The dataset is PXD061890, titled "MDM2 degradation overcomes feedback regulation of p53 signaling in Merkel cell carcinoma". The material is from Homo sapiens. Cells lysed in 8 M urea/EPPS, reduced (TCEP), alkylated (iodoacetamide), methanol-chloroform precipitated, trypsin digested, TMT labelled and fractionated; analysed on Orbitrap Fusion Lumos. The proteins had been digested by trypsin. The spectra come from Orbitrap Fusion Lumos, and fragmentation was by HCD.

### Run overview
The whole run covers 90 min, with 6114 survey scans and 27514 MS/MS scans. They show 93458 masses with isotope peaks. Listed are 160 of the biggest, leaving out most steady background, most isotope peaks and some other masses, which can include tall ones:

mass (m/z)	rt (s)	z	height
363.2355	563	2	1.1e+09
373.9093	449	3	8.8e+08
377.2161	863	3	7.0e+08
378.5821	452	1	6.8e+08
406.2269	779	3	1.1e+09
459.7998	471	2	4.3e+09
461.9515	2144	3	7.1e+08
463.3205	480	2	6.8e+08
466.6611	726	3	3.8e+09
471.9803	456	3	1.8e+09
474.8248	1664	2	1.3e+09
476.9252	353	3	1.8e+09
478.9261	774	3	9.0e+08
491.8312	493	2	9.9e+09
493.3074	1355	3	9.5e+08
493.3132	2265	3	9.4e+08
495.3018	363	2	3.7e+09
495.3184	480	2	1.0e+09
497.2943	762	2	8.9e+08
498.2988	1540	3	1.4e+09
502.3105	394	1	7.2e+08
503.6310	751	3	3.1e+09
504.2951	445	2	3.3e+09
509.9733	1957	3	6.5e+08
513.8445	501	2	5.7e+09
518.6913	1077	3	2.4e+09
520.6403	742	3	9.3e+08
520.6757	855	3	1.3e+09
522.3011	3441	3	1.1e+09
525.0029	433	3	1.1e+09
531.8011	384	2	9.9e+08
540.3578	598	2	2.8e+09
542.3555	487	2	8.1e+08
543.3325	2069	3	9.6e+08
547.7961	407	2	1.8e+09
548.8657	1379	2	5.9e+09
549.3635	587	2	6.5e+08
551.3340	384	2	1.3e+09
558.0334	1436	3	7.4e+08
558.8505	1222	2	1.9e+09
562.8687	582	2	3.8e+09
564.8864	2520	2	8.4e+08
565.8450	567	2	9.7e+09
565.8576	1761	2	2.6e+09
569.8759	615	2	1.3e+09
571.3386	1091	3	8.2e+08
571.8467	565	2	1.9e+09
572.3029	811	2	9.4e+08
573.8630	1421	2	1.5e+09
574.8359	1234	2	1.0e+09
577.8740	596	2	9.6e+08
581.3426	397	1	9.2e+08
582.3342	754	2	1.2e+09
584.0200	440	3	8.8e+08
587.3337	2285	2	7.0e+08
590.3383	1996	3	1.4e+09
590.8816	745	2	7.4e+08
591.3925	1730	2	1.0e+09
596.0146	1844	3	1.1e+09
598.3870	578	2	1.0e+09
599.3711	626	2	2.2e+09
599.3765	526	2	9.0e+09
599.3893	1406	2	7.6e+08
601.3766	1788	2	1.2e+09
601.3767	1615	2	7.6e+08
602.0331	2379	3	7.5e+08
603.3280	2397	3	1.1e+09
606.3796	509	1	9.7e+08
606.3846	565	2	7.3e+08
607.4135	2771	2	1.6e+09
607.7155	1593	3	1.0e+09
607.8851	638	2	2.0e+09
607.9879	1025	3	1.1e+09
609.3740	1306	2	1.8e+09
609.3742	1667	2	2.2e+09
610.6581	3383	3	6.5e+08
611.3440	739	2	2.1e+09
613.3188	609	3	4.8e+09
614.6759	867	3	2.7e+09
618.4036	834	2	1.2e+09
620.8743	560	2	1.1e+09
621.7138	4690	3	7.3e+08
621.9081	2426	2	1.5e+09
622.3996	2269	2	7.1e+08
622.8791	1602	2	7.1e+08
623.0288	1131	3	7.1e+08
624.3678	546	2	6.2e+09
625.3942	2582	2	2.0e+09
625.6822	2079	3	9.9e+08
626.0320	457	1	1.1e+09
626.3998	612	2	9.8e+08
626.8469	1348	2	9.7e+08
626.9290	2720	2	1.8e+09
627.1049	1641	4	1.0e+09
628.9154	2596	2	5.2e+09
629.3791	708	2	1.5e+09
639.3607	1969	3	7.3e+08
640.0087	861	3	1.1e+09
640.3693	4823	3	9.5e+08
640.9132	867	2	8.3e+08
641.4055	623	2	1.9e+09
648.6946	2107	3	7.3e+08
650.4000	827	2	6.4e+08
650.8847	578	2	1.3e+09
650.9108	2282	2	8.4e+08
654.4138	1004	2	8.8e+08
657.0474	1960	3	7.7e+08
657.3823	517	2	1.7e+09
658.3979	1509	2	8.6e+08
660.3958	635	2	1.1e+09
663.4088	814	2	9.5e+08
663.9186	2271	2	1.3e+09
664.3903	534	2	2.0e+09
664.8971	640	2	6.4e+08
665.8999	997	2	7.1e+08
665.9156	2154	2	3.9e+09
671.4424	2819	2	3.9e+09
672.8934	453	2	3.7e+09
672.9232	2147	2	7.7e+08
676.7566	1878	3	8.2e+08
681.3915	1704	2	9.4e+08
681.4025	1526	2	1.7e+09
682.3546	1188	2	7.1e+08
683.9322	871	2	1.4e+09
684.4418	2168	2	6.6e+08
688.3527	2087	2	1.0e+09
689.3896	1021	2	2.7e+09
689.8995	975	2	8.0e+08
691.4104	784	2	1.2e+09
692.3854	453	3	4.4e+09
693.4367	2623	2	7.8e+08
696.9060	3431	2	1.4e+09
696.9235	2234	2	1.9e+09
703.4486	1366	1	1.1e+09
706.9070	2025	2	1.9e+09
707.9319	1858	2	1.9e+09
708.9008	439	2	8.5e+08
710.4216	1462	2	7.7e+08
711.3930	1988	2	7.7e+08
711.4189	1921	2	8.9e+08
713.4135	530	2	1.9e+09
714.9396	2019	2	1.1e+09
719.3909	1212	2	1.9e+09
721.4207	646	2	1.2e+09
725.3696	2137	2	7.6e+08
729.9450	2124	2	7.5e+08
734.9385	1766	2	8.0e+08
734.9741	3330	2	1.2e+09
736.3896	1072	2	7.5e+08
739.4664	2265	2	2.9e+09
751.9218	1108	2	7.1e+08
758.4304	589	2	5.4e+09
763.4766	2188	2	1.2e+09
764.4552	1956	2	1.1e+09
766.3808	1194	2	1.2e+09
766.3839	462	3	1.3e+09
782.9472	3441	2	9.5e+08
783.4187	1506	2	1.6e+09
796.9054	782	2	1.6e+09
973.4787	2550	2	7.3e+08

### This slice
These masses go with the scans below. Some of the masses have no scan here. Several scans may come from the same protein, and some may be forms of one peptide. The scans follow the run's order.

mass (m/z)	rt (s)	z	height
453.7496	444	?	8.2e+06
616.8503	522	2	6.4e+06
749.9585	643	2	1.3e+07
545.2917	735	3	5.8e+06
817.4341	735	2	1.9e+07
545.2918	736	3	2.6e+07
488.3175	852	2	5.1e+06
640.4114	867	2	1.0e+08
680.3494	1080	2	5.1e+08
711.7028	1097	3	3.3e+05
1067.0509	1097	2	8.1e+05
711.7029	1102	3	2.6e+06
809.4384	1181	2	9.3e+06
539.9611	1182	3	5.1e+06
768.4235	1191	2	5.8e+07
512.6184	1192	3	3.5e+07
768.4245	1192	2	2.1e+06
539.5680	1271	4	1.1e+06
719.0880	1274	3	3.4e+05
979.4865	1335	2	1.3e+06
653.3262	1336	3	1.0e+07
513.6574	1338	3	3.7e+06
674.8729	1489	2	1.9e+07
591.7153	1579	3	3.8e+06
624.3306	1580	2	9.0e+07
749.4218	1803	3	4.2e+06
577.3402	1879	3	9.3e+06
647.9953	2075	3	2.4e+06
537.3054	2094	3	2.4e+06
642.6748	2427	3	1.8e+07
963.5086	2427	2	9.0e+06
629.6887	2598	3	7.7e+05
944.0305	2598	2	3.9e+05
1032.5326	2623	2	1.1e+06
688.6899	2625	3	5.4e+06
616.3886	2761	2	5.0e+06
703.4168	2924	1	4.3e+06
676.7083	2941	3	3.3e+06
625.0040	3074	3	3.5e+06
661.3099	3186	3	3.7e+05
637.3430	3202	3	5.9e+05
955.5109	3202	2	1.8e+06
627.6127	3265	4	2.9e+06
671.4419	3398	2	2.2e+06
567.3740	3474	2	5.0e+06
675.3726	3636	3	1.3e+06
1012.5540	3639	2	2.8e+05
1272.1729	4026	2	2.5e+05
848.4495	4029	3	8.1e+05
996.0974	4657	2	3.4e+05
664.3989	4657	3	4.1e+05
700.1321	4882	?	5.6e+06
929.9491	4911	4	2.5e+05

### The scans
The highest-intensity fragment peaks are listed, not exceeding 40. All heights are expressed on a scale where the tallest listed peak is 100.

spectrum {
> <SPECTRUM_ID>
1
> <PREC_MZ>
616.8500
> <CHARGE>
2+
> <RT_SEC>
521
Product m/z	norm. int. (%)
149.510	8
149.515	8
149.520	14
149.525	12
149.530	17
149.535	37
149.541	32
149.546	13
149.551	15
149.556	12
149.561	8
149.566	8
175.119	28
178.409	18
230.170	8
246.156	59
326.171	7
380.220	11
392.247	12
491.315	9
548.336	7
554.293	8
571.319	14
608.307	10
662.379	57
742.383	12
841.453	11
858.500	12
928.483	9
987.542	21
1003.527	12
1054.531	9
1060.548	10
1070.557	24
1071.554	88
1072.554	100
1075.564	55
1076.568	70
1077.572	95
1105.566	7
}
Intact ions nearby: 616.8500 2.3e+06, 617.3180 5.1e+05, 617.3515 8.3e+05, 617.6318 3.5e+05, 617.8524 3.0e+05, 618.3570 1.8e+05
Leading candidate: [TMTpro]-SVGNPVEAR
Confidence: 0.99
Peak annotations: 246.156 -> y2 | 662.379 -> b4 | 175.119 -> y1 | 987.542 -> b7 | 571.319 -> y5 | 742.383 -> y7 | 858.500 -> b6 | 392.247 -> b1 | 841.453 -> y8 | 491.315 -> b2 | 554.293 -> y5-17 | 548.336 -> b3 | 326.171 -> internal-PVE

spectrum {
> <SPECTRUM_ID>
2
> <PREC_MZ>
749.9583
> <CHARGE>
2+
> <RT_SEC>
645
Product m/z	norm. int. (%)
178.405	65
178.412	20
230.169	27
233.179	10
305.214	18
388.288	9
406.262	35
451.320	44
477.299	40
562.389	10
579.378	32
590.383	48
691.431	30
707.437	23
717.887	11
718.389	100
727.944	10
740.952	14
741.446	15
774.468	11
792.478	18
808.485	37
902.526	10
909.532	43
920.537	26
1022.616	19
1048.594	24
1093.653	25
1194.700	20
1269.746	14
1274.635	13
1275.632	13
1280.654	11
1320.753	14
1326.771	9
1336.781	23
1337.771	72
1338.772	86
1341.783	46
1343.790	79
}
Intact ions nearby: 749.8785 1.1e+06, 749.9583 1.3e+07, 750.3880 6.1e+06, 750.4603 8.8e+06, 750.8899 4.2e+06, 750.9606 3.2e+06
Leading candidate: [TMTpro]-TALTTQQK[TMTpro]
Confidence: 0.99
Peak annotations: 590.383 -> b3 | 451.320 -> y1 | 909.532 -> y5 | 477.299 -> b2 | 808.485 -> y4 | 406.262 -> b1 | 579.378 -> y2 | 691.431 -> b4 | 920.537 -> b6 | 1093.653 -> y7 | 1048.594 -> b7 | 707.437 -> y3 | 1022.616 -> y6 | 305.214 -> cleaved tag | 792.478 -> b5 | 741.446 -> parent-17^2 | 740.952 -> parent-18^2 | 774.468 -> b5-18 | 562.389 -> a3 | 902.526 -> b6-18

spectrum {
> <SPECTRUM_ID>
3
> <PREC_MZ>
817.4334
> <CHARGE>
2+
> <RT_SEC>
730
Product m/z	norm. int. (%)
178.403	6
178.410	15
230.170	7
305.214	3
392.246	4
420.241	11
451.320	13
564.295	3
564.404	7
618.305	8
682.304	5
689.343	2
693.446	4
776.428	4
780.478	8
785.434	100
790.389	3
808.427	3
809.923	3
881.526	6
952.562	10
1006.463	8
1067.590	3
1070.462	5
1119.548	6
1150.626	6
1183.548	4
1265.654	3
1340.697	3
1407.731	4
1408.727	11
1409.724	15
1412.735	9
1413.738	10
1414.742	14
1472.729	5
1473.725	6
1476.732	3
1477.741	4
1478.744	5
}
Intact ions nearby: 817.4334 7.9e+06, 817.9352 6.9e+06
Leading candidate: [TMTpro]-DM[Oxidation]DATSELK[TMTpro]
Confidence: 0.99
Peak annotations: 785.434 -> parent-64^2 | 451.320 -> y1 | 420.241 -> b1 | 952.562 -> y6 | 1006.463 -> b7-64 | 780.478 -> y4 | 618.305 -> b3-64 | 564.404 -> y2 | 881.526 -> y5 | 1119.548 -> b8-64 | 1150.626 -> y8-64 | 1070.462 -> b7 | 682.304 -> b3 | 392.246 -> a1 | 1183.548 -> b8 | 693.446 -> y3 | 305.214 -> cleaved tag | 790.389 -> b5-64 | 808.427 -> parent-18^2 | 1067.590 -> y7 | 689.343 -> b4-64

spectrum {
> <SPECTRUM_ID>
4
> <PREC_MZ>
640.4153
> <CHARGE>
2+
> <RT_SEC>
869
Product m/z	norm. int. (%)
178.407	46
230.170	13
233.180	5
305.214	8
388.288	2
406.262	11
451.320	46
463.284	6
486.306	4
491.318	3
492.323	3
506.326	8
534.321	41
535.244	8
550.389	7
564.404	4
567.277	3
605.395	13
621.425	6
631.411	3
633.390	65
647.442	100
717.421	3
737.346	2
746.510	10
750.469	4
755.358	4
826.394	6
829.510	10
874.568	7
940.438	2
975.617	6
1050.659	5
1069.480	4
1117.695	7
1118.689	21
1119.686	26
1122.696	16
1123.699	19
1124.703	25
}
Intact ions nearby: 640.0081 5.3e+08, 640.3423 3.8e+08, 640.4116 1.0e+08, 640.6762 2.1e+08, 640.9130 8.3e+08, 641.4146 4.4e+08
Leading candidate: [TMTpro]-TGAVPVK[TMTpro]
Confidence: 0.99
Peak annotations: 647.442 -> y3 | 633.390 -> b4 | 451.320 -> y1 | 534.321 -> b3 | 605.395 -> a4 | 406.262 -> b1 | 746.510 -> y4 | 829.510 -> b6 | 506.326 -> a3 | 305.214 -> cleaved tag | 550.389 -> y2 | 874.568 -> y6 | 463.284 -> b2 | 631.411 -> parent-18^2
Likely also present: [TMTpro]-M[Oxidation]DSTANEVEAVK[TMTpro]/3 at m/z 640.01, with 567.277 -> b2 | 621.425 -> y3 | 750.469 -> y4 | 755.358 -> b4 | 826.394 -> b5 | 940.438 -> b6 | 1069.480 -> b7

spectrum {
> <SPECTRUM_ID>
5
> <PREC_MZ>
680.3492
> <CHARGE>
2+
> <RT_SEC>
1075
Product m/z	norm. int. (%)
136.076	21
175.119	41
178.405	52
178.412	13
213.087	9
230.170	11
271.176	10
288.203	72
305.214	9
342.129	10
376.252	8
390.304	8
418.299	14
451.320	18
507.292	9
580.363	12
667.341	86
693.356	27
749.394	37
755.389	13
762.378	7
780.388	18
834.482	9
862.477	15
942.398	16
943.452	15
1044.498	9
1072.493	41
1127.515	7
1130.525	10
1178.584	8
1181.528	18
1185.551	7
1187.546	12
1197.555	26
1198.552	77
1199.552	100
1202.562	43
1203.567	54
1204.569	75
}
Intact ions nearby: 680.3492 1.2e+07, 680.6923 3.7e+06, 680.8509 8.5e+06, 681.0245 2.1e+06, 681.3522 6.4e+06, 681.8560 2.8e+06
Leading candidate: [TMTpro]-LC[Carbamidomethyl]DSYEIR
Confidence: 0.99
Peak annotations: 667.341 -> y5 | 288.203 -> y2 | 1072.493 -> b6 | 175.119 -> y1 | 693.356 -> b3 | 136.076 -> imm Y | 780.388 -> b4 | 942.398 -> y7 | 943.452 -> b5 | 418.299 -> b1 | 271.176 -> y2-17 | 305.214 -> cleaved tag | 1044.498 -> a6 | 390.304 -> a1 | 762.378 -> b4-18

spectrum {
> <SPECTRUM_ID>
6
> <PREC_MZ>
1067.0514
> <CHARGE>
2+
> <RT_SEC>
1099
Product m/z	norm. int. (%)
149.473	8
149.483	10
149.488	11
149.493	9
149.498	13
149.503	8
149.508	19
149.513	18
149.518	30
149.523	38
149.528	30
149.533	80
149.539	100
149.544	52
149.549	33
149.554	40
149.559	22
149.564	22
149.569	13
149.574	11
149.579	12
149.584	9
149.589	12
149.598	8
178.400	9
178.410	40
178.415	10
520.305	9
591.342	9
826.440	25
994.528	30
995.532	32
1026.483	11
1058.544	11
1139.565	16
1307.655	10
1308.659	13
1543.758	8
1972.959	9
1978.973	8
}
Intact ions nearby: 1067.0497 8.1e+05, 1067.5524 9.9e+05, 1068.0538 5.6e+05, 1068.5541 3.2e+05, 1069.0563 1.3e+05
Leading candidate: [TMTpro]-SQASTSC[Carbamidomethyl]LPAPPAESVAR
Confidence: 0.90
Peak annotations: 995.532 -> y10 iso1 | 994.528 -> y10 | 826.440 -> y8 | 1139.565 -> b8 | 1308.659 -> b10 iso1 | 1058.544 -> parent-17^2 | 1026.483 -> b7 | 1307.655 -> b10 | 591.342 -> b3 | 520.305 -> b2

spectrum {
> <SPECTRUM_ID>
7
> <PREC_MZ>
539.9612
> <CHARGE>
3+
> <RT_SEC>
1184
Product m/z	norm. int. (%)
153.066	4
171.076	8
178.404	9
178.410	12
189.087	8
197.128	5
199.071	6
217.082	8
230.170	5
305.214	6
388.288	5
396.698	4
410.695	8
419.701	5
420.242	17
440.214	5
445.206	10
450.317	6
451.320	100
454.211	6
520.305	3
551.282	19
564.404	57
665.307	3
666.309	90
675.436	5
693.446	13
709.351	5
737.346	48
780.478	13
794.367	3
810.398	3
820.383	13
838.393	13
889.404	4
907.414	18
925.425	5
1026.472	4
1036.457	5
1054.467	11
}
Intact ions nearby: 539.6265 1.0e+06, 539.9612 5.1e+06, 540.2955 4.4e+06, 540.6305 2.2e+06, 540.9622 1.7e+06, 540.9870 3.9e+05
Relative to scan 3, the neutral mass is about 15.99 Da lighter. The peaks in common include that scan's b1, y1, y2, y3 and y4. Shifted by that mass: that scan's b3 to 666.309, b7 to 1054.467.
Leading candidate: [TMTpro]-DMDATSELK[TMTpro]
Confidence: 0.99
Peak annotations: 451.320 -> y1 | 666.309 -> b3 | 564.404 -> y2 | 737.346 -> b4 | 551.282 -> b2 | 907.414 -> b6-18 | 420.242 -> b1 | 693.446 -> y3 | 820.383 -> b5-18 | 780.478 -> y4 | 838.393 -> b5 | 1054.467 -> b7 | 171.076 -> internal-TS-18 | 217.082 -> internal-SE | 189.087 -> internal-TS | 305.214 -> cleaved tag | 199.071 -> internal-SE-18 | 675.436 -> y3-18 | 925.425 -> b6 | 709.351 -> a4 | 1036.457 -> b7-18 | 1026.472 -> a7 | 810.398 -> a5

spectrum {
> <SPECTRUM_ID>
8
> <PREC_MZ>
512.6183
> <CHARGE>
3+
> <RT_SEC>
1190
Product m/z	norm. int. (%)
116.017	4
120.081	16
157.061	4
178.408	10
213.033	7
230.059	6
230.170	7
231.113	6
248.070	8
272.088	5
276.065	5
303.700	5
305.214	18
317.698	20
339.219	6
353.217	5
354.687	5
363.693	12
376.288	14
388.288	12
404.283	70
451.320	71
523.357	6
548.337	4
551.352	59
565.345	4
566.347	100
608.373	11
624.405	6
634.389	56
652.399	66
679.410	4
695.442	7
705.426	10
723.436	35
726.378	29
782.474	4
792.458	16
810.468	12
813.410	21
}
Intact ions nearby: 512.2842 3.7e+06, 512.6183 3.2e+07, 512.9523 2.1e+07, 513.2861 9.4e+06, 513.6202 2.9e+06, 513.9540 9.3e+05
Leading candidate: [TMTpro]-VFTASC[Carbamidomethyl]DK[TMTpro]
Confidence: 0.99
Peak annotations: 566.347 -> y2 | 451.320 -> y1 | 404.283 -> b1 | 652.399 -> b3 | 551.352 -> b2 | 634.389 -> b3-18 | 723.436 -> b4 | 726.378 -> y3 | 813.410 -> y4 | 305.214 -> cleaved tag | 120.081 -> imm F | 792.458 -> b5-18 | 376.288 -> a1 | 363.693 -> y3^2 | 810.468 -> b5 | 705.426 -> b4-18 | 248.070 -> internal-SC[Carbamidomethyl] | 695.442 -> a4 | 230.059 -> internal-SC[Carbamidomethyl]-18 | 624.405 -> a3 | 523.357 -> a2 | 276.065 -> internal-C[Carbamidomethyl]D | 354.687 -> y3-18^2 | 548.337 -> y2-18 | 782.474 -> a5

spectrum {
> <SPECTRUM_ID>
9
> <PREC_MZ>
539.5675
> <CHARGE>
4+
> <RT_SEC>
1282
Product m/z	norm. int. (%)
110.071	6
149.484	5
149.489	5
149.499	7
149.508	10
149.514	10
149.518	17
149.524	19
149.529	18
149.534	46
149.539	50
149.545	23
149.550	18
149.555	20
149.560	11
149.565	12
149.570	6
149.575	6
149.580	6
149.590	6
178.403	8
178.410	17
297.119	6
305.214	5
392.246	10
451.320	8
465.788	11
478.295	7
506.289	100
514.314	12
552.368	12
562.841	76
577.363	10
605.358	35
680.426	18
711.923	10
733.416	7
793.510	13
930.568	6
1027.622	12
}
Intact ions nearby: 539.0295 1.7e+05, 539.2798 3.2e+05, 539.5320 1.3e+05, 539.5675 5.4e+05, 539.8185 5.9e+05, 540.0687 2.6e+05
Leading candidate: [TMTpro]-SNVQANLPPHIQTK[TMTpro]
Confidence: 0.99
Peak annotations: 506.289 -> b2 | 562.841 -> y7^2 | 605.358 -> b3 | 680.426 -> y3 | 793.510 -> y4 | 1027.622 -> y6 | 514.314 -> y6^2 | 552.368 -> y2 | 465.788 -> y5^2 | 577.363 -> a3 | 392.246 -> b1 | 711.923 -> y10^2 | 451.320 -> y1 | 478.295 -> a2 | 733.416 -> b4 | 930.568 -> y5 | 110.071 -> imm H | 305.214 -> cleaved tag

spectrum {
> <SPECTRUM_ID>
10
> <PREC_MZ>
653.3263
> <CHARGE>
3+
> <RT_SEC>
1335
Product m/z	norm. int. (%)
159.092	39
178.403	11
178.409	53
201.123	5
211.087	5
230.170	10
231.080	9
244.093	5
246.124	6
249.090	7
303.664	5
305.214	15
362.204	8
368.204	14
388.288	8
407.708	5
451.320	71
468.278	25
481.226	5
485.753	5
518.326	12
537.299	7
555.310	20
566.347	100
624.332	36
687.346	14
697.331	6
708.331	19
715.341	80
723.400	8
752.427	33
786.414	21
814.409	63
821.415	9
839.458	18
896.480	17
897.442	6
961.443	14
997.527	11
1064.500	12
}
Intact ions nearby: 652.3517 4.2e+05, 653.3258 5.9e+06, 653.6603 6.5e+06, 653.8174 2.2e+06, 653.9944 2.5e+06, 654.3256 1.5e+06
Leading candidate: [TMTpro]-YSC[Carbamidomethyl]VM[Oxidation]TGSWDK[TMTpro]
Confidence: 0.99
Peak annotations: 566.347 -> y2 | 715.341 -> b3 | 451.320 -> y1 | 814.409 -> b4 | 159.092 -> imm W | 752.427 -> y3 | 468.278 -> b1 | 786.414 -> a4 | 555.310 -> b2 | 839.458 -> y4 | 896.480 -> y5 | 305.214 -> cleaved tag | 687.346 -> a3 | 961.443 -> b5 | 368.204 -> y3-17^2 | 997.527 -> y6 | 231.080 -> internal-M[Oxidation]T-18 | 249.090 -> internal-M[Oxidation]T | 537.299 -> b2-18 | 697.331 -> b3-18 | 897.442 -> b5-64

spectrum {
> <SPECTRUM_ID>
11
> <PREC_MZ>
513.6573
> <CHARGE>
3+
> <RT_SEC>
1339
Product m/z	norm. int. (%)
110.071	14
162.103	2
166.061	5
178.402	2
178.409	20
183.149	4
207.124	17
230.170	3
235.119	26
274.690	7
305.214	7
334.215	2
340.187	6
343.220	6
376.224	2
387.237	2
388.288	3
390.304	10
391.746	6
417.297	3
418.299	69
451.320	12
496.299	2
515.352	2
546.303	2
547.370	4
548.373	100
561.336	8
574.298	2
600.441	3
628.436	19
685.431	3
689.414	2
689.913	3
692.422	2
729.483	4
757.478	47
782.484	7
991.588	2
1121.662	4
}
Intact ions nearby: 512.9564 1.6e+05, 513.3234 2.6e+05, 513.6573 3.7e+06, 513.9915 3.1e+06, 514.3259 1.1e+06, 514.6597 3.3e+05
Leading candidate: [TMTpro]-IPIEPHPK[TMTpro]
Confidence: 0.99
Peak annotations: 548.373 -> y2 | 418.299 -> b1 | 757.478 -> b4 | 235.119 -> internal-PH | 628.436 -> b3 | 207.124 -> internal-PH-28 | 110.071 -> imm H | 451.320 -> y1 | 390.304 -> a1 | 561.336 -> y7^2 | 782.484 -> y4 | 274.690 -> y2^2 | 305.214 -> cleaved tag | 340.187 -> internal-PIE | 343.220 -> y3^2 | 391.746 -> y4^2 | 1121.662 -> y7 | 729.483 -> a4 | 685.431 -> y3 | 600.441 -> a3 | 496.299 -> b6^2 | 515.352 -> b2 | 574.298 -> internal-PIEPH | 991.588 -> b6

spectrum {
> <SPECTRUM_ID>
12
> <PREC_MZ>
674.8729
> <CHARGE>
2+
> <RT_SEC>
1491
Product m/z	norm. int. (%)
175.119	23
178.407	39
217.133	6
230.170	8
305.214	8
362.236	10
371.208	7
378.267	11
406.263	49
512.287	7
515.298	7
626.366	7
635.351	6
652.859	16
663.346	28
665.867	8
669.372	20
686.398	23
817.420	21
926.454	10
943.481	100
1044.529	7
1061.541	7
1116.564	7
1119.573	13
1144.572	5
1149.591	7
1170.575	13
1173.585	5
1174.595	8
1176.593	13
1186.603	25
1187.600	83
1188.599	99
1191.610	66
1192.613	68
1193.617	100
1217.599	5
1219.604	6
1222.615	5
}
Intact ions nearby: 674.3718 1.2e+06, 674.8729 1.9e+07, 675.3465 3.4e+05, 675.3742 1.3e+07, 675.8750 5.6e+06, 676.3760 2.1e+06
Leading candidate: [TMTpro]-TPC[Carbamidomethyl]PGPFLR
Confidence: 0.99
Peak annotations: 943.481 -> y8 | 406.263 -> b1 | 663.346 -> b3 | 175.119 -> y1 | 686.398 -> y6 | 817.420 -> b5 | 669.372 -> y6-17 | 378.267 -> a1 | 926.454 -> y8-17 | 665.867 -> parent-18^2 | 305.214 -> cleaved tag | 1061.541 -> b7 | 515.298 -> y4-17 | 512.287 -> internal-PGPFL | 635.351 -> a3

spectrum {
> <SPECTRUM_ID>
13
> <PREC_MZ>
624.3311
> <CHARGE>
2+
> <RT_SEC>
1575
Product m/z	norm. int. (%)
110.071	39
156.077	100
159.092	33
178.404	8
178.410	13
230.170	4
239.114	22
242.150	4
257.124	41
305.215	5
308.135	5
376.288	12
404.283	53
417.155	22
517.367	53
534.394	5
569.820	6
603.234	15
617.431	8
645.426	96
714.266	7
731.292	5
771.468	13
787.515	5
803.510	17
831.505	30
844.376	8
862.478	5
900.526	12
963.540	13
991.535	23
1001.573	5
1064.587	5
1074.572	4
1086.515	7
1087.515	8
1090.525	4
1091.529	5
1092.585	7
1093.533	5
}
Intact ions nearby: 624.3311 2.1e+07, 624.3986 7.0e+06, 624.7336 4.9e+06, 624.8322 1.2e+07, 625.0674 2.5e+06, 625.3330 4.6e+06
Leading candidate: [TMTpro]-VIQWC[Carbamidomethyl]TH
Confidence: 0.99
Peak annotations: 156.077 -> y1 | 645.426 -> b3 | 404.283 -> b1 | 517.367 -> b2 | 257.124 -> y2 | 110.071 -> imm H | 159.092 -> imm W | 831.505 -> b4 | 991.535 -> b5 | 417.155 -> y3 | 239.114 -> y2-18 | 803.510 -> a4 | 603.234 -> y4 | 963.540 -> a5 | 376.288 -> a1 | 844.376 -> y6 | 617.431 -> a3 | 714.266 -> y5-17 | 1092.585 -> b6 | 305.215 -> cleaved tag | 1064.587 -> a6 | 731.292 -> y5 | 242.150 -> internal-IQ | 1074.572 -> b6-18

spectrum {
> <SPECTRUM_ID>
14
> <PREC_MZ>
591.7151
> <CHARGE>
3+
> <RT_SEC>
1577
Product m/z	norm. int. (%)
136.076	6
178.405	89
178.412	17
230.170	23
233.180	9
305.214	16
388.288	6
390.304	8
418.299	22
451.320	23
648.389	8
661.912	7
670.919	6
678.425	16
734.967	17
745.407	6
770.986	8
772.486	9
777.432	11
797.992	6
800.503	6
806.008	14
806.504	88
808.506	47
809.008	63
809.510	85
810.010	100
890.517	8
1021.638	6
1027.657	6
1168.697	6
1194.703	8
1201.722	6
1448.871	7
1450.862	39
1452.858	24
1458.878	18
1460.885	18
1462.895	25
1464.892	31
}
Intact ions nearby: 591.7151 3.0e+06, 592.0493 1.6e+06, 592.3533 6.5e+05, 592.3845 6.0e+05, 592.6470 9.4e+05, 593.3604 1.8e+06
Leading candidate: [TMTpro]-LTEELK[TMTpro]K[TMTpro]
Confidence: 0.90
Peak annotations: 451.320 -> y1 | 418.299 -> b1 | 678.425 -> y6^2 | 305.214 -> cleaved tag | 777.432 -> b4 | 890.517 -> b5 | 390.304 -> a1 | 648.389 -> b3 | 661.912 -> b6^2

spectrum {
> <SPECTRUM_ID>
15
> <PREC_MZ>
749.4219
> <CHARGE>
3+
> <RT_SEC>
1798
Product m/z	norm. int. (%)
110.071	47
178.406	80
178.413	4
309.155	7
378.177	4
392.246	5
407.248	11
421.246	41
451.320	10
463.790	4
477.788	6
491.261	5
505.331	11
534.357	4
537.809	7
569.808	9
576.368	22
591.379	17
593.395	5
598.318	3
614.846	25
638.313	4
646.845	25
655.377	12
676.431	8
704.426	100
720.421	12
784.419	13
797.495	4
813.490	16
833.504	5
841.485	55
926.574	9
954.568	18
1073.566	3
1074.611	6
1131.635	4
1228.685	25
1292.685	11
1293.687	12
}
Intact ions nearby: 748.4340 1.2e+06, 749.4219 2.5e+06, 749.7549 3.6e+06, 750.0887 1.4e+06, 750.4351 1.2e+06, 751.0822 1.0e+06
Leading candidate: [TMTpro]-SLAQHIPGPGSIEGM[Oxidation]K[TMTpro]
Confidence: 0.99
Peak annotations: 704.426 -> b4 | 841.485 -> b5 | 110.071 -> imm H | 421.246 -> b5^2 | 614.846 -> y10-64^2 | 1228.685 -> y10-64 | 646.845 -> y10^2 | 576.368 -> b3 | 954.568 -> b6 | 591.379 -> y3-64 | 813.490 -> a5 | 784.419 -> y4 | 655.377 -> y3 | 1293.687 -> y10 iso1 | 720.421 -> y4-64 | 1292.685 -> y10 | 505.331 -> b2 | 451.320 -> y1 | 926.574 -> a6 | 569.808 -> y8^2 | 676.431 -> a4 | 309.155 -> internal-PGPG | 537.809 -> y8-64^2 | 1074.611 -> y8-64 | 477.788 -> b6^2 | 392.246 -> b1 | 833.504 -> y5-64 | 1131.635 -> y9-64 | 534.357 -> y2-64 | 598.318 -> y9^2

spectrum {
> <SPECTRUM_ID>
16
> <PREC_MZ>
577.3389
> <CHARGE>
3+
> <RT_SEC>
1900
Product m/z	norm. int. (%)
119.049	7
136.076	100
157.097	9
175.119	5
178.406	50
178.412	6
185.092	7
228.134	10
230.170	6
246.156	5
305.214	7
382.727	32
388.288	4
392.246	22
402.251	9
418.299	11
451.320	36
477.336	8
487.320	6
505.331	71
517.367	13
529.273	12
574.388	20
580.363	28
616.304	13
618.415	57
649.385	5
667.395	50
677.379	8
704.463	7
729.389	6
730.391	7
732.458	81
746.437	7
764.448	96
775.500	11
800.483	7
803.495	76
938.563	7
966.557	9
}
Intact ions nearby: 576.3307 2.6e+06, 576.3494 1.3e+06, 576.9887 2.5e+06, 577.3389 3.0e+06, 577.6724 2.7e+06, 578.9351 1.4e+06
Leading candidate: [TMTpro]-SILNAYPSEK[TMTpro]
Confidence: 0.99
Peak annotations: 136.076 -> imm Y | 764.448 -> y4 | 732.458 -> b4 | 803.495 -> b5 | 505.331 -> b2 | 618.415 -> b3 | 667.395 -> y3 | 451.320 -> y1 | 382.727 -> y4^2 | 580.363 -> y2 | 392.246 -> b1 | 775.500 -> a5 | 228.134 -> internal-LN | 157.097 -> internal-PS-28 | 966.557 -> b6 | 477.336 -> a2 | 185.092 -> internal-PS | 704.463 -> a4 | 938.563 -> a6 | 746.437 -> y4-18 | 305.214 -> cleaved tag | 487.320 -> b2-18 | 649.385 -> y3-18

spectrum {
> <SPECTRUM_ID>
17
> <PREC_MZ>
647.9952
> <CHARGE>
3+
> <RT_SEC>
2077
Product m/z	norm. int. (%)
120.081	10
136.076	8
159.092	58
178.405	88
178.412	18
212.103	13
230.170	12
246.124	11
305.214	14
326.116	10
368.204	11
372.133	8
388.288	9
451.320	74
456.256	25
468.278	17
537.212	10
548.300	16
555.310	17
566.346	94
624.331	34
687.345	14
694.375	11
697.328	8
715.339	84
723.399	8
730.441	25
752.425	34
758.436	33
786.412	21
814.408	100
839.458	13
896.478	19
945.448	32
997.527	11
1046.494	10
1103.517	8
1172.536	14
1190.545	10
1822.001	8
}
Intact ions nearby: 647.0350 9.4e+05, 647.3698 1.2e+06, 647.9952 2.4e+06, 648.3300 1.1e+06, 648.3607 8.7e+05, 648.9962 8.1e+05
Compared with scan 10, the neutral mass is about 15.99 Da lighter. Shared peaks include that scan's b3, b4, y1, y2, y3, y4, y5 and y6. Moved by the same mass: scan 10's b5 to 945.448.
Leading candidate: [TMTpro]-YSC[Carbamidomethyl]VMTGSWDK[TMTpro]
Confidence: 0.99
Peak annotations: 814.408 -> b4 | 566.346 -> y2 | 715.339 -> b3 | 451.320 -> y1 | 159.092 -> imm W | 752.425 -> y3 | 945.448 -> b5 | 786.412 -> a4 | 896.478 -> y5 | 468.278 -> b1 | 555.310 -> b2 | 305.214 -> cleaved tag | 687.345 -> a3 | 1172.536 -> b8-18 | 839.458 -> y4 | 997.527 -> y6 | 368.204 -> y3-17^2 | 1190.545 -> b8 | 1046.494 -> b6 | 136.076 -> imm Y | 697.328 -> b3-18 | 1103.517 -> b7

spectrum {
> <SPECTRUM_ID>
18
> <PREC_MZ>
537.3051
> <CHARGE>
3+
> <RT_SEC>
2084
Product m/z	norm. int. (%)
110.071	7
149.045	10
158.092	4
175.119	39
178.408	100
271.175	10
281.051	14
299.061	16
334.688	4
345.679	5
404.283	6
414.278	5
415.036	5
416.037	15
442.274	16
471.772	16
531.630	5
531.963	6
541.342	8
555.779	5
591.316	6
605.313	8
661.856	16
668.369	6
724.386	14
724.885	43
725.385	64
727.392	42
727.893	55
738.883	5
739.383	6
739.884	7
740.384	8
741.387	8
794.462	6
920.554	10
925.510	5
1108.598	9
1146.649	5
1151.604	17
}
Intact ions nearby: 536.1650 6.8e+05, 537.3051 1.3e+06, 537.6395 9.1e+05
Leading candidate: [TMTpro]-HPEYAVSVLLR, carrying a sodium ion in place of a proton (+21.982 Da) at an undetermined site
Confidence: 0.90
Peak annotations: 175.119 -> y1 | 1151.604 -> y10-17 | 442.274 -> b1 | 661.856 -> b9^2 | 920.554 -> y8 | 271.175 -> y2-17 | 605.313 -> b8^2 | 110.071 -> imm H | 531.963 -> parent-17^3 iso1 | 555.779 -> b7^2 | 531.630 -> parent-17^3 | 345.679 -> b3^2 | 414.278 -> a1 | 158.092 -> y1-17

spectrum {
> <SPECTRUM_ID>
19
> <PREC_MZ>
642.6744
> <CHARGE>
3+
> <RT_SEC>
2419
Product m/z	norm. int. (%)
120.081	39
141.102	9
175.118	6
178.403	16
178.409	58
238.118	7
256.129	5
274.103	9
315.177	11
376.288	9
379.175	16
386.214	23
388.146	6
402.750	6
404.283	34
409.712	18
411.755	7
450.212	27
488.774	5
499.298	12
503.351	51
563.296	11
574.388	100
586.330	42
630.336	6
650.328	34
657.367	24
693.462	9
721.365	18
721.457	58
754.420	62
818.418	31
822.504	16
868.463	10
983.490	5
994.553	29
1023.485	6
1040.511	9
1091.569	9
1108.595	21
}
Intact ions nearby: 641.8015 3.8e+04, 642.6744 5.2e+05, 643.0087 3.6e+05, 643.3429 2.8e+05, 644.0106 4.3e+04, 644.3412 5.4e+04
Leading candidate: [TMTpro]-VVAFTGDNPASLAGM[Oxidation]R
Confidence: 0.99
Peak annotations: 574.388 -> b3 | 754.420 -> y8-64 | 721.457 -> b4 | 503.351 -> b2 | 586.330 -> y6-64 | 120.081 -> imm F | 650.328 -> y6 | 404.283 -> b1 | 818.418 -> y8 | 994.553 -> b7 | 450.212 -> y4 | 657.367 -> y7-64 | 386.214 -> y4-64 | 1108.595 -> b8 | 721.365 -> y7 | 409.712 -> y8^2 | 822.504 -> b5 | 379.175 -> y3 | 499.298 -> y5-64 | 315.177 -> y3-64 | 563.296 -> y5 | 868.463 -> y9-64 | 376.288 -> a1 | 274.103 -> internal-TGD | 1091.569 -> b8-17 | 1040.511 -> y11-64 | 693.462 -> a4 | 238.118 -> internal-PAS-18 | 175.118 -> y1 | 388.146 -> internal-TGDN | 256.129 -> internal-PAS | 983.490 -> y10-64

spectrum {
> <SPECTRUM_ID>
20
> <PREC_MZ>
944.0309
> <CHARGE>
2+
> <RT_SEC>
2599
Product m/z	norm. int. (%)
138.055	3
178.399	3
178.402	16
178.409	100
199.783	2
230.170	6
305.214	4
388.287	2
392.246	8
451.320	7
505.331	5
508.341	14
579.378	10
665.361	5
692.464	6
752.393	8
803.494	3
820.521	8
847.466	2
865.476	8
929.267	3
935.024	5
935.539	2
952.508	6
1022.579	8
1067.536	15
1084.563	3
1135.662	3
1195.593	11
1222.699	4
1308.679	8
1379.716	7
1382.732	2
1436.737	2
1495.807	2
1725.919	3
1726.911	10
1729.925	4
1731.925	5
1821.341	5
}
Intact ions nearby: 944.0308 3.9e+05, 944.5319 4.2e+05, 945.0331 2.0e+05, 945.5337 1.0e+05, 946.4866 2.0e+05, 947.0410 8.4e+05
Leading candidate: [TMTpro]-SLC[Carbamidomethyl]SLSDQLAGK[TMTpro]
Confidence: 0.99
Peak annotations: 1067.536 -> b7 | 508.341 -> y2 | 1195.593 -> b8 | 579.378 -> y3 | 1022.579 -> y7 | 392.246 -> b1 | 820.521 -> y5 | 1308.679 -> b9 | 752.393 -> b4 | 865.476 -> b5 | 451.320 -> y1 | 1379.716 -> b10 | 692.464 -> y4 | 952.508 -> b6 | 935.024 -> parent-18^2 | 665.361 -> b3 | 505.331 -> b2 | 1222.699 -> y9 | 305.214 -> cleaved tag | 803.494 -> y5-17 | 1135.662 -> y8 | 847.466 -> b5-18 | 1495.807 -> y11 | 1436.737 -> b11 | 1382.732 -> y10

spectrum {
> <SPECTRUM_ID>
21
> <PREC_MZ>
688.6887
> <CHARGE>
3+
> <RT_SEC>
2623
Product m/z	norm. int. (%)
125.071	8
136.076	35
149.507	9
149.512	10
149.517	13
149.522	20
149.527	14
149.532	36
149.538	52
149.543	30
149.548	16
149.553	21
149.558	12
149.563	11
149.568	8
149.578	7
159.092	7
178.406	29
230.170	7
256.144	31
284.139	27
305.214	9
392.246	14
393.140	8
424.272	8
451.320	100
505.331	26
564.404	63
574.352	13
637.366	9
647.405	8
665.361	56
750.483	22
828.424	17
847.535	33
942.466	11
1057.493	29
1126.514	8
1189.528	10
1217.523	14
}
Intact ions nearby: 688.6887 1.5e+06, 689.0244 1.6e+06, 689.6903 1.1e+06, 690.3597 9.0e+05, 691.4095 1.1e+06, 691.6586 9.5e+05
Leading candidate: [TMTpro]-SLC[Carbamidomethyl]YNDC[Carbamidomethyl]PWIK[TMTpro]
Confidence: 0.99
Peak annotations: 451.320 -> y1 | 564.404 -> y2 | 665.361 -> b3 | 136.076 -> imm Y | 847.535 -> y4 | 256.144 -> internal-PW-28 | 1057.493 -> b6 | 284.139 -> internal-PW | 505.331 -> b2 | 750.483 -> y3 | 828.424 -> b4 | 392.246 -> b1 | 1217.523 -> b7 | 942.466 -> b5 | 1189.528 -> a7 | 305.214 -> cleaved tag | 637.366 -> a3 | 393.140 -> internal-YND | 424.272 -> y4^2 | 159.092 -> imm W

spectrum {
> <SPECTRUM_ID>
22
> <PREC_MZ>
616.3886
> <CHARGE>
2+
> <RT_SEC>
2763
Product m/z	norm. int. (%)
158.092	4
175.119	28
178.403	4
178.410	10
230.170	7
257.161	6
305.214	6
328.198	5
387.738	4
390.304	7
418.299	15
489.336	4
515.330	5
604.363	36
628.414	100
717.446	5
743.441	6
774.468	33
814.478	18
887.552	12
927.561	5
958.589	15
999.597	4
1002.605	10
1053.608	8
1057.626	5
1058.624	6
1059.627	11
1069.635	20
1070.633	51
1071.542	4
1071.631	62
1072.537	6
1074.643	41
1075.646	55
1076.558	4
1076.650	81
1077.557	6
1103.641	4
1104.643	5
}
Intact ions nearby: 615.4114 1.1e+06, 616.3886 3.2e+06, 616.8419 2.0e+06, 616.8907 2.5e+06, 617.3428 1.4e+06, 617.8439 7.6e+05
Leading candidate: [TMTpro]-IADLGLAVR
Confidence: 0.99
Peak annotations: 628.414 -> y6 | 604.363 -> b3 | 774.468 -> b5 | 175.119 -> y1 | 814.478 -> y8 | 958.589 -> b7 | 418.299 -> b1 | 887.552 -> b6 | 390.304 -> a1 | 743.441 -> y7 | 257.161 -> y2-17 | 305.214 -> cleaved tag | 515.330 -> y5 | 328.198 -> y3-17 | 717.446 -> b4 | 489.336 -> b2 | 158.092 -> y1-17

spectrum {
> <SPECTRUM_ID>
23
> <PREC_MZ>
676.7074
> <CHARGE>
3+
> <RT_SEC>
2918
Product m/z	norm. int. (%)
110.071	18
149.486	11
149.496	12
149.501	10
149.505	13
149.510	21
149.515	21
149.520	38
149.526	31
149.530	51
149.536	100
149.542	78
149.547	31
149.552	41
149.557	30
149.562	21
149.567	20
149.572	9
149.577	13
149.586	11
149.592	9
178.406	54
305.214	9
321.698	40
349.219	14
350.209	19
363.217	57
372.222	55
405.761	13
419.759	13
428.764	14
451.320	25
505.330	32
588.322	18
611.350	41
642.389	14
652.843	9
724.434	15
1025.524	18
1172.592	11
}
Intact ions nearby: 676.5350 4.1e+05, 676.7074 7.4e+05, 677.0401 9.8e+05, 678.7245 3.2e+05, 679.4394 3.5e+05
Leading candidate: [TMTpro]-SLHTLFGDELC[Carbamidomethyl]K[TMTpro]
Confidence: 0.99
Peak annotations: 363.217 -> b4-18^2 | 372.222 -> b4^2 | 611.350 -> y2 | 321.698 -> b3^2 | 505.330 -> b2 | 451.320 -> y1 | 588.322 -> b8^2 | 1025.524 -> y6 | 110.071 -> imm H | 724.434 -> y3 | 428.764 -> b5^2 | 642.389 -> b3 | 419.759 -> b5-18^2 | 1172.592 -> y7 | 305.214 -> cleaved tag | 652.843 -> b9^2

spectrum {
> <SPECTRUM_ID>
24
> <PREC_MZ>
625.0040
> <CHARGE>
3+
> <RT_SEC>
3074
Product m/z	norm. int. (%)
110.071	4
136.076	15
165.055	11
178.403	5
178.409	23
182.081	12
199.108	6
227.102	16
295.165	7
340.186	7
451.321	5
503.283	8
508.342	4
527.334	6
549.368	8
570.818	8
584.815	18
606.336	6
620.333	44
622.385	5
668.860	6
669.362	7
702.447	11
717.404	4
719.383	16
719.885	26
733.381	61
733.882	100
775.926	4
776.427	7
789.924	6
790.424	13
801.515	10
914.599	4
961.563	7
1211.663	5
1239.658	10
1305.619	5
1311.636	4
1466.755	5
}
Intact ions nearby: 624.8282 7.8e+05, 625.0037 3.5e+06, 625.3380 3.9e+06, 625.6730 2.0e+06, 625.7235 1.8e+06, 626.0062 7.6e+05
Leading candidate: [TMTpro]-RHPYFYAPELLY
Confidence: 0.99
Peak annotations: 733.882 -> b9^2 iso1 | 733.381 -> b9^2 | 620.333 -> b7^2 | 584.815 -> b6^2 | 136.076 -> imm Y | 182.081 -> y1 | 1239.658 -> b7 | 503.283 -> b5^2 | 295.165 -> y2 | 340.186 -> internal-PEL | 669.362 -> b8^2 iso1 | 789.924 -> b10^2 | 668.860 -> b8^2 | 1211.663 -> a7 | 110.071 -> imm H

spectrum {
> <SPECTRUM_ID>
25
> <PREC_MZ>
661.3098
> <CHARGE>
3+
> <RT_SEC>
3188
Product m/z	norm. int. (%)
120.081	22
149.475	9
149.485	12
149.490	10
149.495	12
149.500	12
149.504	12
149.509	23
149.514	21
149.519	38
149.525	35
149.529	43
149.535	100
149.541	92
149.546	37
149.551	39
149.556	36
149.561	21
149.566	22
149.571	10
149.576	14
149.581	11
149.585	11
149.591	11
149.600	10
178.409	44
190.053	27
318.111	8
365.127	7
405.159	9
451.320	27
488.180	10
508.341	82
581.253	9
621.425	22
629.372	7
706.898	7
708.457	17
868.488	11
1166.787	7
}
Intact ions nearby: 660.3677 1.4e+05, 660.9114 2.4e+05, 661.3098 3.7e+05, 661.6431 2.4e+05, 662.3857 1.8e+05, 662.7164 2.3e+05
Leading candidate: [Acetyl]-M[Oxidation]QSTPFC[Carbamidomethyl]GFC[Carbamidomethyl]SLGK[TMTpro]
Confidence: 0.99
Peak annotations: 508.341 -> y2 | 451.320 -> y1 | 190.053 -> b1 | 621.425 -> y3 | 120.081 -> imm F | 708.457 -> y4 | 868.488 -> y5 | 488.180 -> b4-18 | 405.159 -> internal-PFC[Carbamidomethyl] | 318.111 -> b2 | 365.127 -> internal-FC[Carbamidomethyl]G

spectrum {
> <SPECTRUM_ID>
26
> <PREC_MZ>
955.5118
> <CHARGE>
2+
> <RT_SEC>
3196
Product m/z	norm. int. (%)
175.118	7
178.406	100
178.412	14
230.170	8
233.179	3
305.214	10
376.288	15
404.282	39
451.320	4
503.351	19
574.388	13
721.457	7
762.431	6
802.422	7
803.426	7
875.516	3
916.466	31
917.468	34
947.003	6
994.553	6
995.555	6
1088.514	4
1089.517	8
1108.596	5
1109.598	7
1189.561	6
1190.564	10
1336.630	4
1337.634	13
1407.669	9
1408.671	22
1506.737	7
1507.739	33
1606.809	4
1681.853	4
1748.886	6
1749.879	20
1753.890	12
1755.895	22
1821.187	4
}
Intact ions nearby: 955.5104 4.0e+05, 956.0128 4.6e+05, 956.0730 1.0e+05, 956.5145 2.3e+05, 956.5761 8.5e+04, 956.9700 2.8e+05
Against scan 19, this peptide measures about 15.99 Da lighter. The peaks in common include scan 19's b1, b2, b3, b4, b7, b8 and y1. Moved by the same mass: that scan's y8 to 802.422.
Leading candidate: [TMTpro]-VVAFTGDNPASLAGMR
Confidence: 0.99
Peak annotations: 404.282 -> b1 | 917.468 -> y9 iso1 | 916.466 -> y9 | 503.351 -> b2 | 376.288 -> a1 | 574.388 -> b3 | 305.214 -> cleaved tag | 1407.669 -> y14 | 803.426 -> y8 iso1 | 802.422 -> y8 | 721.457 -> b4 | 175.118 -> y1 | 1109.598 -> b8 iso1 | 1506.737 -> y15 | 995.555 -> b7 iso1 | 947.003 -> parent-17^2 | 994.553 -> b7 | 1189.561 -> y12 | 1108.596 -> b8 | 1088.514 -> y11 | 1336.630 -> y13

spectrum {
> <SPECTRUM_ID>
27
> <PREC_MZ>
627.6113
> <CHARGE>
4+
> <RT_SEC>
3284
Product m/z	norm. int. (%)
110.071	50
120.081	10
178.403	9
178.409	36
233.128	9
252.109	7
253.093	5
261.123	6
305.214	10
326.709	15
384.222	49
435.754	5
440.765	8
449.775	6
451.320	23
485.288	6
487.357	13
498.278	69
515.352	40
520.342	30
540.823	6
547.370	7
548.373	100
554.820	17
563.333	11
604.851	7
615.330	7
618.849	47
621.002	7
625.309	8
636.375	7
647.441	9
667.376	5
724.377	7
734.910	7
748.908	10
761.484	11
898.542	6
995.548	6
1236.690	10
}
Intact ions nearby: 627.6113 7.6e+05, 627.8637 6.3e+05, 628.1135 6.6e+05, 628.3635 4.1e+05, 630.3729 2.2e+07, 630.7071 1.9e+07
Leading candidate: [TMTpro]-PIHDLDLQPYLHNVPK[TMTpro]
Confidence: 0.99
Peak annotations: 548.373 -> y2 | 498.278 -> b6^2 | 110.071 -> imm H | 384.222 -> b4^2 | 618.849 -> b8^2 | 515.352 -> b2 | 451.320 -> y1 | 554.820 -> b7^2 | 326.709 -> b3^2 | 487.357 -> a2 | 761.484 -> y4 | 1236.690 -> b8 | 748.908 -> b10^2 | 305.214 -> cleaved tag | 647.441 -> y3 | 233.128 -> internal-PY-28 | 625.309 -> internal-PYLHN | 440.765 -> b5^2 | 252.109 -> internal-HN | 724.377 -> internal-PYLHNV | 621.002 -> b13^3 | 636.375 -> y8^2 | 261.123 -> internal-PY | 449.775 -> y5^2 | 898.542 -> y5 | 995.548 -> b6 | 667.376 -> b9^2 | 253.093 -> internal-HD

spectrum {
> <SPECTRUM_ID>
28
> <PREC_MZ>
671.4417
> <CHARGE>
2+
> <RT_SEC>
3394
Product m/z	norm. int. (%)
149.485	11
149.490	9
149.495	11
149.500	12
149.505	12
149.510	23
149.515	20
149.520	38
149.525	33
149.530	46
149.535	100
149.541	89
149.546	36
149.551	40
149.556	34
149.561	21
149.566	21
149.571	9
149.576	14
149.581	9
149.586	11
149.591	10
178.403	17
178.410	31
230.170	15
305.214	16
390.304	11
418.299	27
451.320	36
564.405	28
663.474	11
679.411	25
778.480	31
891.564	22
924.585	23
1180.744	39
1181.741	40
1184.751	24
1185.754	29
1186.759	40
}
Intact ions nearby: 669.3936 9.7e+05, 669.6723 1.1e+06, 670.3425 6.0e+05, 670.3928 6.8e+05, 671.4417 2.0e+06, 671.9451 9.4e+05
Leading candidate: [TMTpro]-LGGFVLK[TMTpro]
Confidence: 0.95
Peak annotations: 451.320 -> y1 | 778.480 -> b5 | 564.405 -> y2 | 418.299 -> b1 | 679.411 -> b4 | 924.585 -> y6 | 891.564 -> b6 | 305.214 -> cleaved tag | 663.474 -> y3 | 390.304 -> a1

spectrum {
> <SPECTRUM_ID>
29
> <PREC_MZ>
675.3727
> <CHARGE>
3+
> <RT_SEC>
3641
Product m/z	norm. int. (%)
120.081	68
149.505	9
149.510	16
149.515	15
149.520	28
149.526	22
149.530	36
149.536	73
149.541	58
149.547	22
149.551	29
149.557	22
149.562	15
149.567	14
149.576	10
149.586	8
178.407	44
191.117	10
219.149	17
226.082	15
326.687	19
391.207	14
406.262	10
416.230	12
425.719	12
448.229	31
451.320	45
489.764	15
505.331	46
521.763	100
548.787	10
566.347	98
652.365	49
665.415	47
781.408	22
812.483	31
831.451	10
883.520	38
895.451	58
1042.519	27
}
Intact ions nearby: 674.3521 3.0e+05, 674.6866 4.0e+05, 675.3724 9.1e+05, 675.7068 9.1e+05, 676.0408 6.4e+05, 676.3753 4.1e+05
Leading candidate: [TMTpro]-TVM[Oxidation]ENFVAFVDK[TMTpro]
Confidence: 0.99
Peak annotations: 566.347 -> y2 | 120.081 -> imm F | 895.451 -> b5 | 652.365 -> b3 | 665.415 -> y3 | 505.331 -> b2 | 451.320 -> y1 | 883.520 -> y5 | 812.483 -> y4 | 1042.519 -> b6 | 781.408 -> b4 | 831.451 -> b5-64 | 406.262 -> b1

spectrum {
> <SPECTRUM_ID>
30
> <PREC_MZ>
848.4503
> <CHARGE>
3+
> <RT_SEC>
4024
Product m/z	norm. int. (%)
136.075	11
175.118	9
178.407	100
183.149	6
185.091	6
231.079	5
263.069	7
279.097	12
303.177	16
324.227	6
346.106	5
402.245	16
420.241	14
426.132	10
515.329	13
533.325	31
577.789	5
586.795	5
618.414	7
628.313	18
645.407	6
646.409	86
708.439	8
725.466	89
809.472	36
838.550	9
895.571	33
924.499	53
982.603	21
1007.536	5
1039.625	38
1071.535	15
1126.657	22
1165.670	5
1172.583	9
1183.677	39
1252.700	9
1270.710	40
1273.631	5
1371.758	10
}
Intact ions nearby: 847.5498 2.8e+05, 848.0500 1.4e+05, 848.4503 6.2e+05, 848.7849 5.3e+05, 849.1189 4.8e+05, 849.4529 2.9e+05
Leading candidate: [TMTpro]-DLIYDM[Oxidation]TTSGSGSGLPLLVQR
Confidence: 0.99
Peak annotations: 725.466 -> y6 | 646.409 -> b3 | 924.499 -> b5 | 1270.710 -> y13 | 1183.677 -> y12 | 1039.625 -> y10 | 809.472 -> b4 | 895.571 -> y8 | 533.325 -> b2 | 1126.657 -> y11 | 982.603 -> y9 | 303.177 -> y2 | 402.245 -> y3 | 1071.535 -> b6 | 420.241 -> b1 | 515.329 -> y4 | 279.097 -> internal-YD | 136.075 -> imm Y | 426.132 -> internal-YDM[Oxidation] | 1371.758 -> y14 | 838.550 -> y7 | 175.118 -> y1 | 1172.583 -> b7 | 1252.700 -> y13-18 | 708.439 -> y6-17 | 618.414 -> a3 | 263.069 -> internal-DM[Oxidation] | 324.227 -> internal-LPL | 1007.536 -> b6-64 | 1165.670 -> y12-18 | 1273.631 -> b8

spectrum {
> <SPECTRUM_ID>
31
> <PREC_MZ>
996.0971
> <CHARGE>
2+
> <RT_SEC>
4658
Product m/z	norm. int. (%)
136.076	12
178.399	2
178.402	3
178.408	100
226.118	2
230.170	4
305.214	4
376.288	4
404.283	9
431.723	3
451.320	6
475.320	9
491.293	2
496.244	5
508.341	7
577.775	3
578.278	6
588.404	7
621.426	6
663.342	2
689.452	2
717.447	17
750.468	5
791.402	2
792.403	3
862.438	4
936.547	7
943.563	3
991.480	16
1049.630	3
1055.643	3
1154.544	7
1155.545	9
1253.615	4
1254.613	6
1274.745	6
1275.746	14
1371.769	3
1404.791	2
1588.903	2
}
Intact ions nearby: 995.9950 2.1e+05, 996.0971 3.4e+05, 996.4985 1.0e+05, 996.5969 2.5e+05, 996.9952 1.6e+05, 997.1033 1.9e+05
Leading candidate: [TMTpro]-VALEPQLWELGK[TMTpro]
Confidence: 0.99
Peak annotations: 717.447 -> b4 | 404.283 -> b1 | 475.320 -> b2 | 508.341 -> y2 | 588.404 -> b3 | 936.547 -> y5 | 1274.745 -> y8 | 451.320 -> y1 | 621.426 -> y3 | 750.468 -> y4 | 305.214 -> cleaved tag | 376.288 -> a1 | 1049.630 -> y6 | 1055.643 -> b7 | 689.452 -> a4

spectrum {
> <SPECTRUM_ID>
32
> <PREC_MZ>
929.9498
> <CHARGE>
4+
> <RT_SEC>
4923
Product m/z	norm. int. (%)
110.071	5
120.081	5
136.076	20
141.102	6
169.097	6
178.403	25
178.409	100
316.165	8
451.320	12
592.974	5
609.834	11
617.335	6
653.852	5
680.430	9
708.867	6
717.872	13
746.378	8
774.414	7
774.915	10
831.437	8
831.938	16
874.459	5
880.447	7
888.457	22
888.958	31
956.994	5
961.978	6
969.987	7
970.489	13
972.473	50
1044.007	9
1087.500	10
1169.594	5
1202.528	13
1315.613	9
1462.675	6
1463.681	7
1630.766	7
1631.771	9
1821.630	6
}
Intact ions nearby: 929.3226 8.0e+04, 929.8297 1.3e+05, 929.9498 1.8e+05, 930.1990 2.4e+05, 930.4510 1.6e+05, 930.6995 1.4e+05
Leading candidate: no reliable match

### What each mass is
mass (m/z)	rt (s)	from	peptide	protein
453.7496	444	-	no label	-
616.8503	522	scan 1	[TMTpro]-SVGNPVEAR	SACS
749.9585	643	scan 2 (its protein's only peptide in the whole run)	[TMTpro]-TALTTQQK[TMTpro]	LYPLA1 (rests on one peptide)
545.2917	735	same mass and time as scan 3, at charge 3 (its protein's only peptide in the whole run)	[TMTpro]-DM[Oxidation]DATSELK[TMTpro]	MMGT1 (rests on one peptide)
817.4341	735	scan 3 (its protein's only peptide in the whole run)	[TMTpro]-DM[Oxidation]DATSELK[TMTpro]	MMGT1 (rests on one peptide)
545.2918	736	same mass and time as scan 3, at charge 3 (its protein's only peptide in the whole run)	[TMTpro]-DM[Oxidation]DATSELK[TMTpro]	MMGT1 (rests on one peptide)
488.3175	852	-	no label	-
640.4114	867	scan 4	[TMTpro]-TGAVPVK[TMTpro]	AMER2
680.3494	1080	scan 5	[TMTpro]-LC[Carbamidomethyl]DSYEIR	HNRNPR
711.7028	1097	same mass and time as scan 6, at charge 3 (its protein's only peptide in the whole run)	[TMTpro]-SQASTSC[Carbamidomethyl]LPAPPAESVAR	APBB1 (rests on one peptide)
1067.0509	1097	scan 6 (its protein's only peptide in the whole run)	[TMTpro]-SQASTSC[Carbamidomethyl]LPAPPAESVAR	APBB1 (rests on one peptide)
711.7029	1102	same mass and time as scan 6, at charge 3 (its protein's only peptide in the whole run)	[TMTpro]-SQASTSC[Carbamidomethyl]LPAPPAESVAR	APBB1 (rests on one peptide)
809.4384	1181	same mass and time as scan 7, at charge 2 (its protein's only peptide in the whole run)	[TMTpro]-DMDATSELK[TMTpro]	MMGT1 (rests on one peptide)
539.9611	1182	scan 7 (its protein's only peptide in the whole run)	[TMTpro]-DMDATSELK[TMTpro]	MMGT1 (rests on one peptide)
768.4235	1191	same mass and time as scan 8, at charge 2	[TMTpro]-VFTASC[Carbamidomethyl]DK[TMTpro]	RAE1
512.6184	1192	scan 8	[TMTpro]-VFTASC[Carbamidomethyl]DK[TMTpro]	RAE1
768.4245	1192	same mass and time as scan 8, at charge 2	[TMTpro]-VFTASC[Carbamidomethyl]DK[TMTpro]	RAE1
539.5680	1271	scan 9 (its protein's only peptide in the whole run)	[TMTpro]-SNVQANLPPHIQTK[TMTpro]	METTL21A (rests on one peptide)
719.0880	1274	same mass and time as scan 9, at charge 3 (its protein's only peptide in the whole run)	[TMTpro]-SNVQANLPPHIQTK[TMTpro]	METTL21A (rests on one peptide)
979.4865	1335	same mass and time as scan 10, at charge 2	[TMTpro]-YSC[Carbamidomethyl]VM[Oxidation]TGSWDK[TMTpro]	RAE1
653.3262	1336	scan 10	[TMTpro]-YSC[Carbamidomethyl]VM[Oxidation]TGSWDK[TMTpro]	RAE1
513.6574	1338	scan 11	[TMTpro]-IPIEPHPK[TMTpro]	AMER2
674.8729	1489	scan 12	[TMTpro]-TPC[Carbamidomethyl]PGPFLR	ACSS2
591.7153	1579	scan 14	[TMTpro]-LTEELK[TMTpro]K[TMTpro]	ACSS2 (or a close relative)
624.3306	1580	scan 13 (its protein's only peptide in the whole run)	[TMTpro]-VIQWC[Carbamidomethyl]TH	SKP1 (rests on one peptide)
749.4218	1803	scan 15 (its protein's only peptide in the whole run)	[TMTpro]-SLAQHIPGPGSIEGM[Oxidation]K[TMTpro]	STXBP5L (rests on one peptide)
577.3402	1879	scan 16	[TMTpro]-SILNAYPSEK[TMTpro]	SACS
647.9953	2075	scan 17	[TMTpro]-YSC[Carbamidomethyl]VMTGSWDK[TMTpro]	RAE1
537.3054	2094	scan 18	[TMTpro]-HPEYAVSVLLR plus a sodium ion in place of a proton (+21.982 Da), site not determined	ALB of Bos taurus, a contaminant
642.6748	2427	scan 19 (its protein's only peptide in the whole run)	[TMTpro]-VVAFTGDNPASLAGM[Oxidation]R	XYLB (rests on one peptide)
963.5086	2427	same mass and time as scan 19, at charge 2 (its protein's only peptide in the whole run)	[TMTpro]-VVAFTGDNPASLAGM[Oxidation]R	XYLB (rests on one peptide)
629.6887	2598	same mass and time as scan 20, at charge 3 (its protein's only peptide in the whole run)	[TMTpro]-SLC[Carbamidomethyl]SLSDQLAGK[TMTpro]	STEAP3 (rests on one peptide)
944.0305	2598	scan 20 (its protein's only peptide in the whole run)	[TMTpro]-SLC[Carbamidomethyl]SLSDQLAGK[TMTpro]	STEAP3 (rests on one peptide)
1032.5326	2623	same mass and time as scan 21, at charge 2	[TMTpro]-SLC[Carbamidomethyl]YNDC[Carbamidomethyl]PWIK[TMTpro]	SACS
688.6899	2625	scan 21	[TMTpro]-SLC[Carbamidomethyl]YNDC[Carbamidomethyl]PWIK[TMTpro]	SACS
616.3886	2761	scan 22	[TMTpro]-IADLGLAVR	TGFBR1 (or a close relative)
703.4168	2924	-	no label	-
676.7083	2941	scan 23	[TMTpro]-SLHTLFGDELC[Carbamidomethyl]K[TMTpro]	ALB of Bos taurus, a contaminant
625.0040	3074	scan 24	[TMTpro]-RHPYFYAPELLY	ALB of Bos taurus, a contaminant
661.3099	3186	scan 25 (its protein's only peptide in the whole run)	[Acetyl]-M[Oxidation]QSTPFC[Carbamidomethyl]GFC[Carbamidomethyl]SLGK[TMTpro]	PRKRA (rests on one peptide)
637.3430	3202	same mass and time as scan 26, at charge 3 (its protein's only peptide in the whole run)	[TMTpro]-VVAFTGDNPASLAGMR	XYLB (rests on one peptide)
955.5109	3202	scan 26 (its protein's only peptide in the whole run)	[TMTpro]-VVAFTGDNPASLAGMR	XYLB (rests on one peptide)
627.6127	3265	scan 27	[TMTpro]-PIHDLDLQPYLHNVPK[TMTpro]	SACS
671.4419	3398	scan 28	[TMTpro]-LGGFVLK[TMTpro]	SACS
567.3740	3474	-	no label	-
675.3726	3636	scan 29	[TMTpro]-TVM[Oxidation]ENFVAFVDK[TMTpro]	ALB of Bos taurus, a contaminant
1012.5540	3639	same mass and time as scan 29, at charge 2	[TMTpro]-TVM[Oxidation]ENFVAFVDK[TMTpro]	ALB of Bos taurus, a contaminant
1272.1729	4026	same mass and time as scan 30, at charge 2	[TMTpro]-DLIYDM[Oxidation]TTSGSGSGLPLLVQR	TGFBR1
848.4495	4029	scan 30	[TMTpro]-DLIYDM[Oxidation]TTSGSGSGLPLLVQR	TGFBR1
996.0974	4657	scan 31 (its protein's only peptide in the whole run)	[TMTpro]-VALEPQLWELGK[TMTpro]	LPCAT4 (rests on one peptide)
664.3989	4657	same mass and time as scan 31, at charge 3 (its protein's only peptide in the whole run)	[TMTpro]-VALEPQLWELGK[TMTpro]	LPCAT4 (rests on one peptide)
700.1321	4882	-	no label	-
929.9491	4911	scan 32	no label	-

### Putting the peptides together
- Scans 1, 16, 21, 27 and 28: 5 peptides of Sacsin (SACS, Q9NZJ4). These scans cover residues 847-853, 1294-1309, 2465-2475, 2534-2543 and 4440-4448 of its 4579 residues.
- Scans 4 and 11: 2 peptides of APC membrane recruitment protein 2 (AMER2, Q8N7J2). These scans cover residues 322-328 and 496-503 of its 671 residues.
- Scans 8, 10 and 17: 2 peptides of mRNA export factor RAE1 (RAE1, P78406). These scans cover residues 101-108 and 141-151 of its 368 residues.
- Scans 12 and 14: 2 peptides of Acetyl-coenzyme A synthetase, cytoplasmic (ACSS2, Q9NR19). These scans cover residues 73-81 and 627-633 of its 701 residues. 1 of the peptides could also come from a close relative.
- Scans 18, 23, 24 and 29: 4 peptides of Albumin (ALB, P02769, Bos taurus), a common contaminant. These scans cover residues 89-100, 168-179, 361-371 and 569-580 of its 607 residues.
- Scans 22 and 30: 2 peptides of TGF-beta receptor type-1 (TGFBR1, P36897). These scans cover residues 179-199 and 349-357 of its 503 residues. 1 of the peptides could also come from a close relative.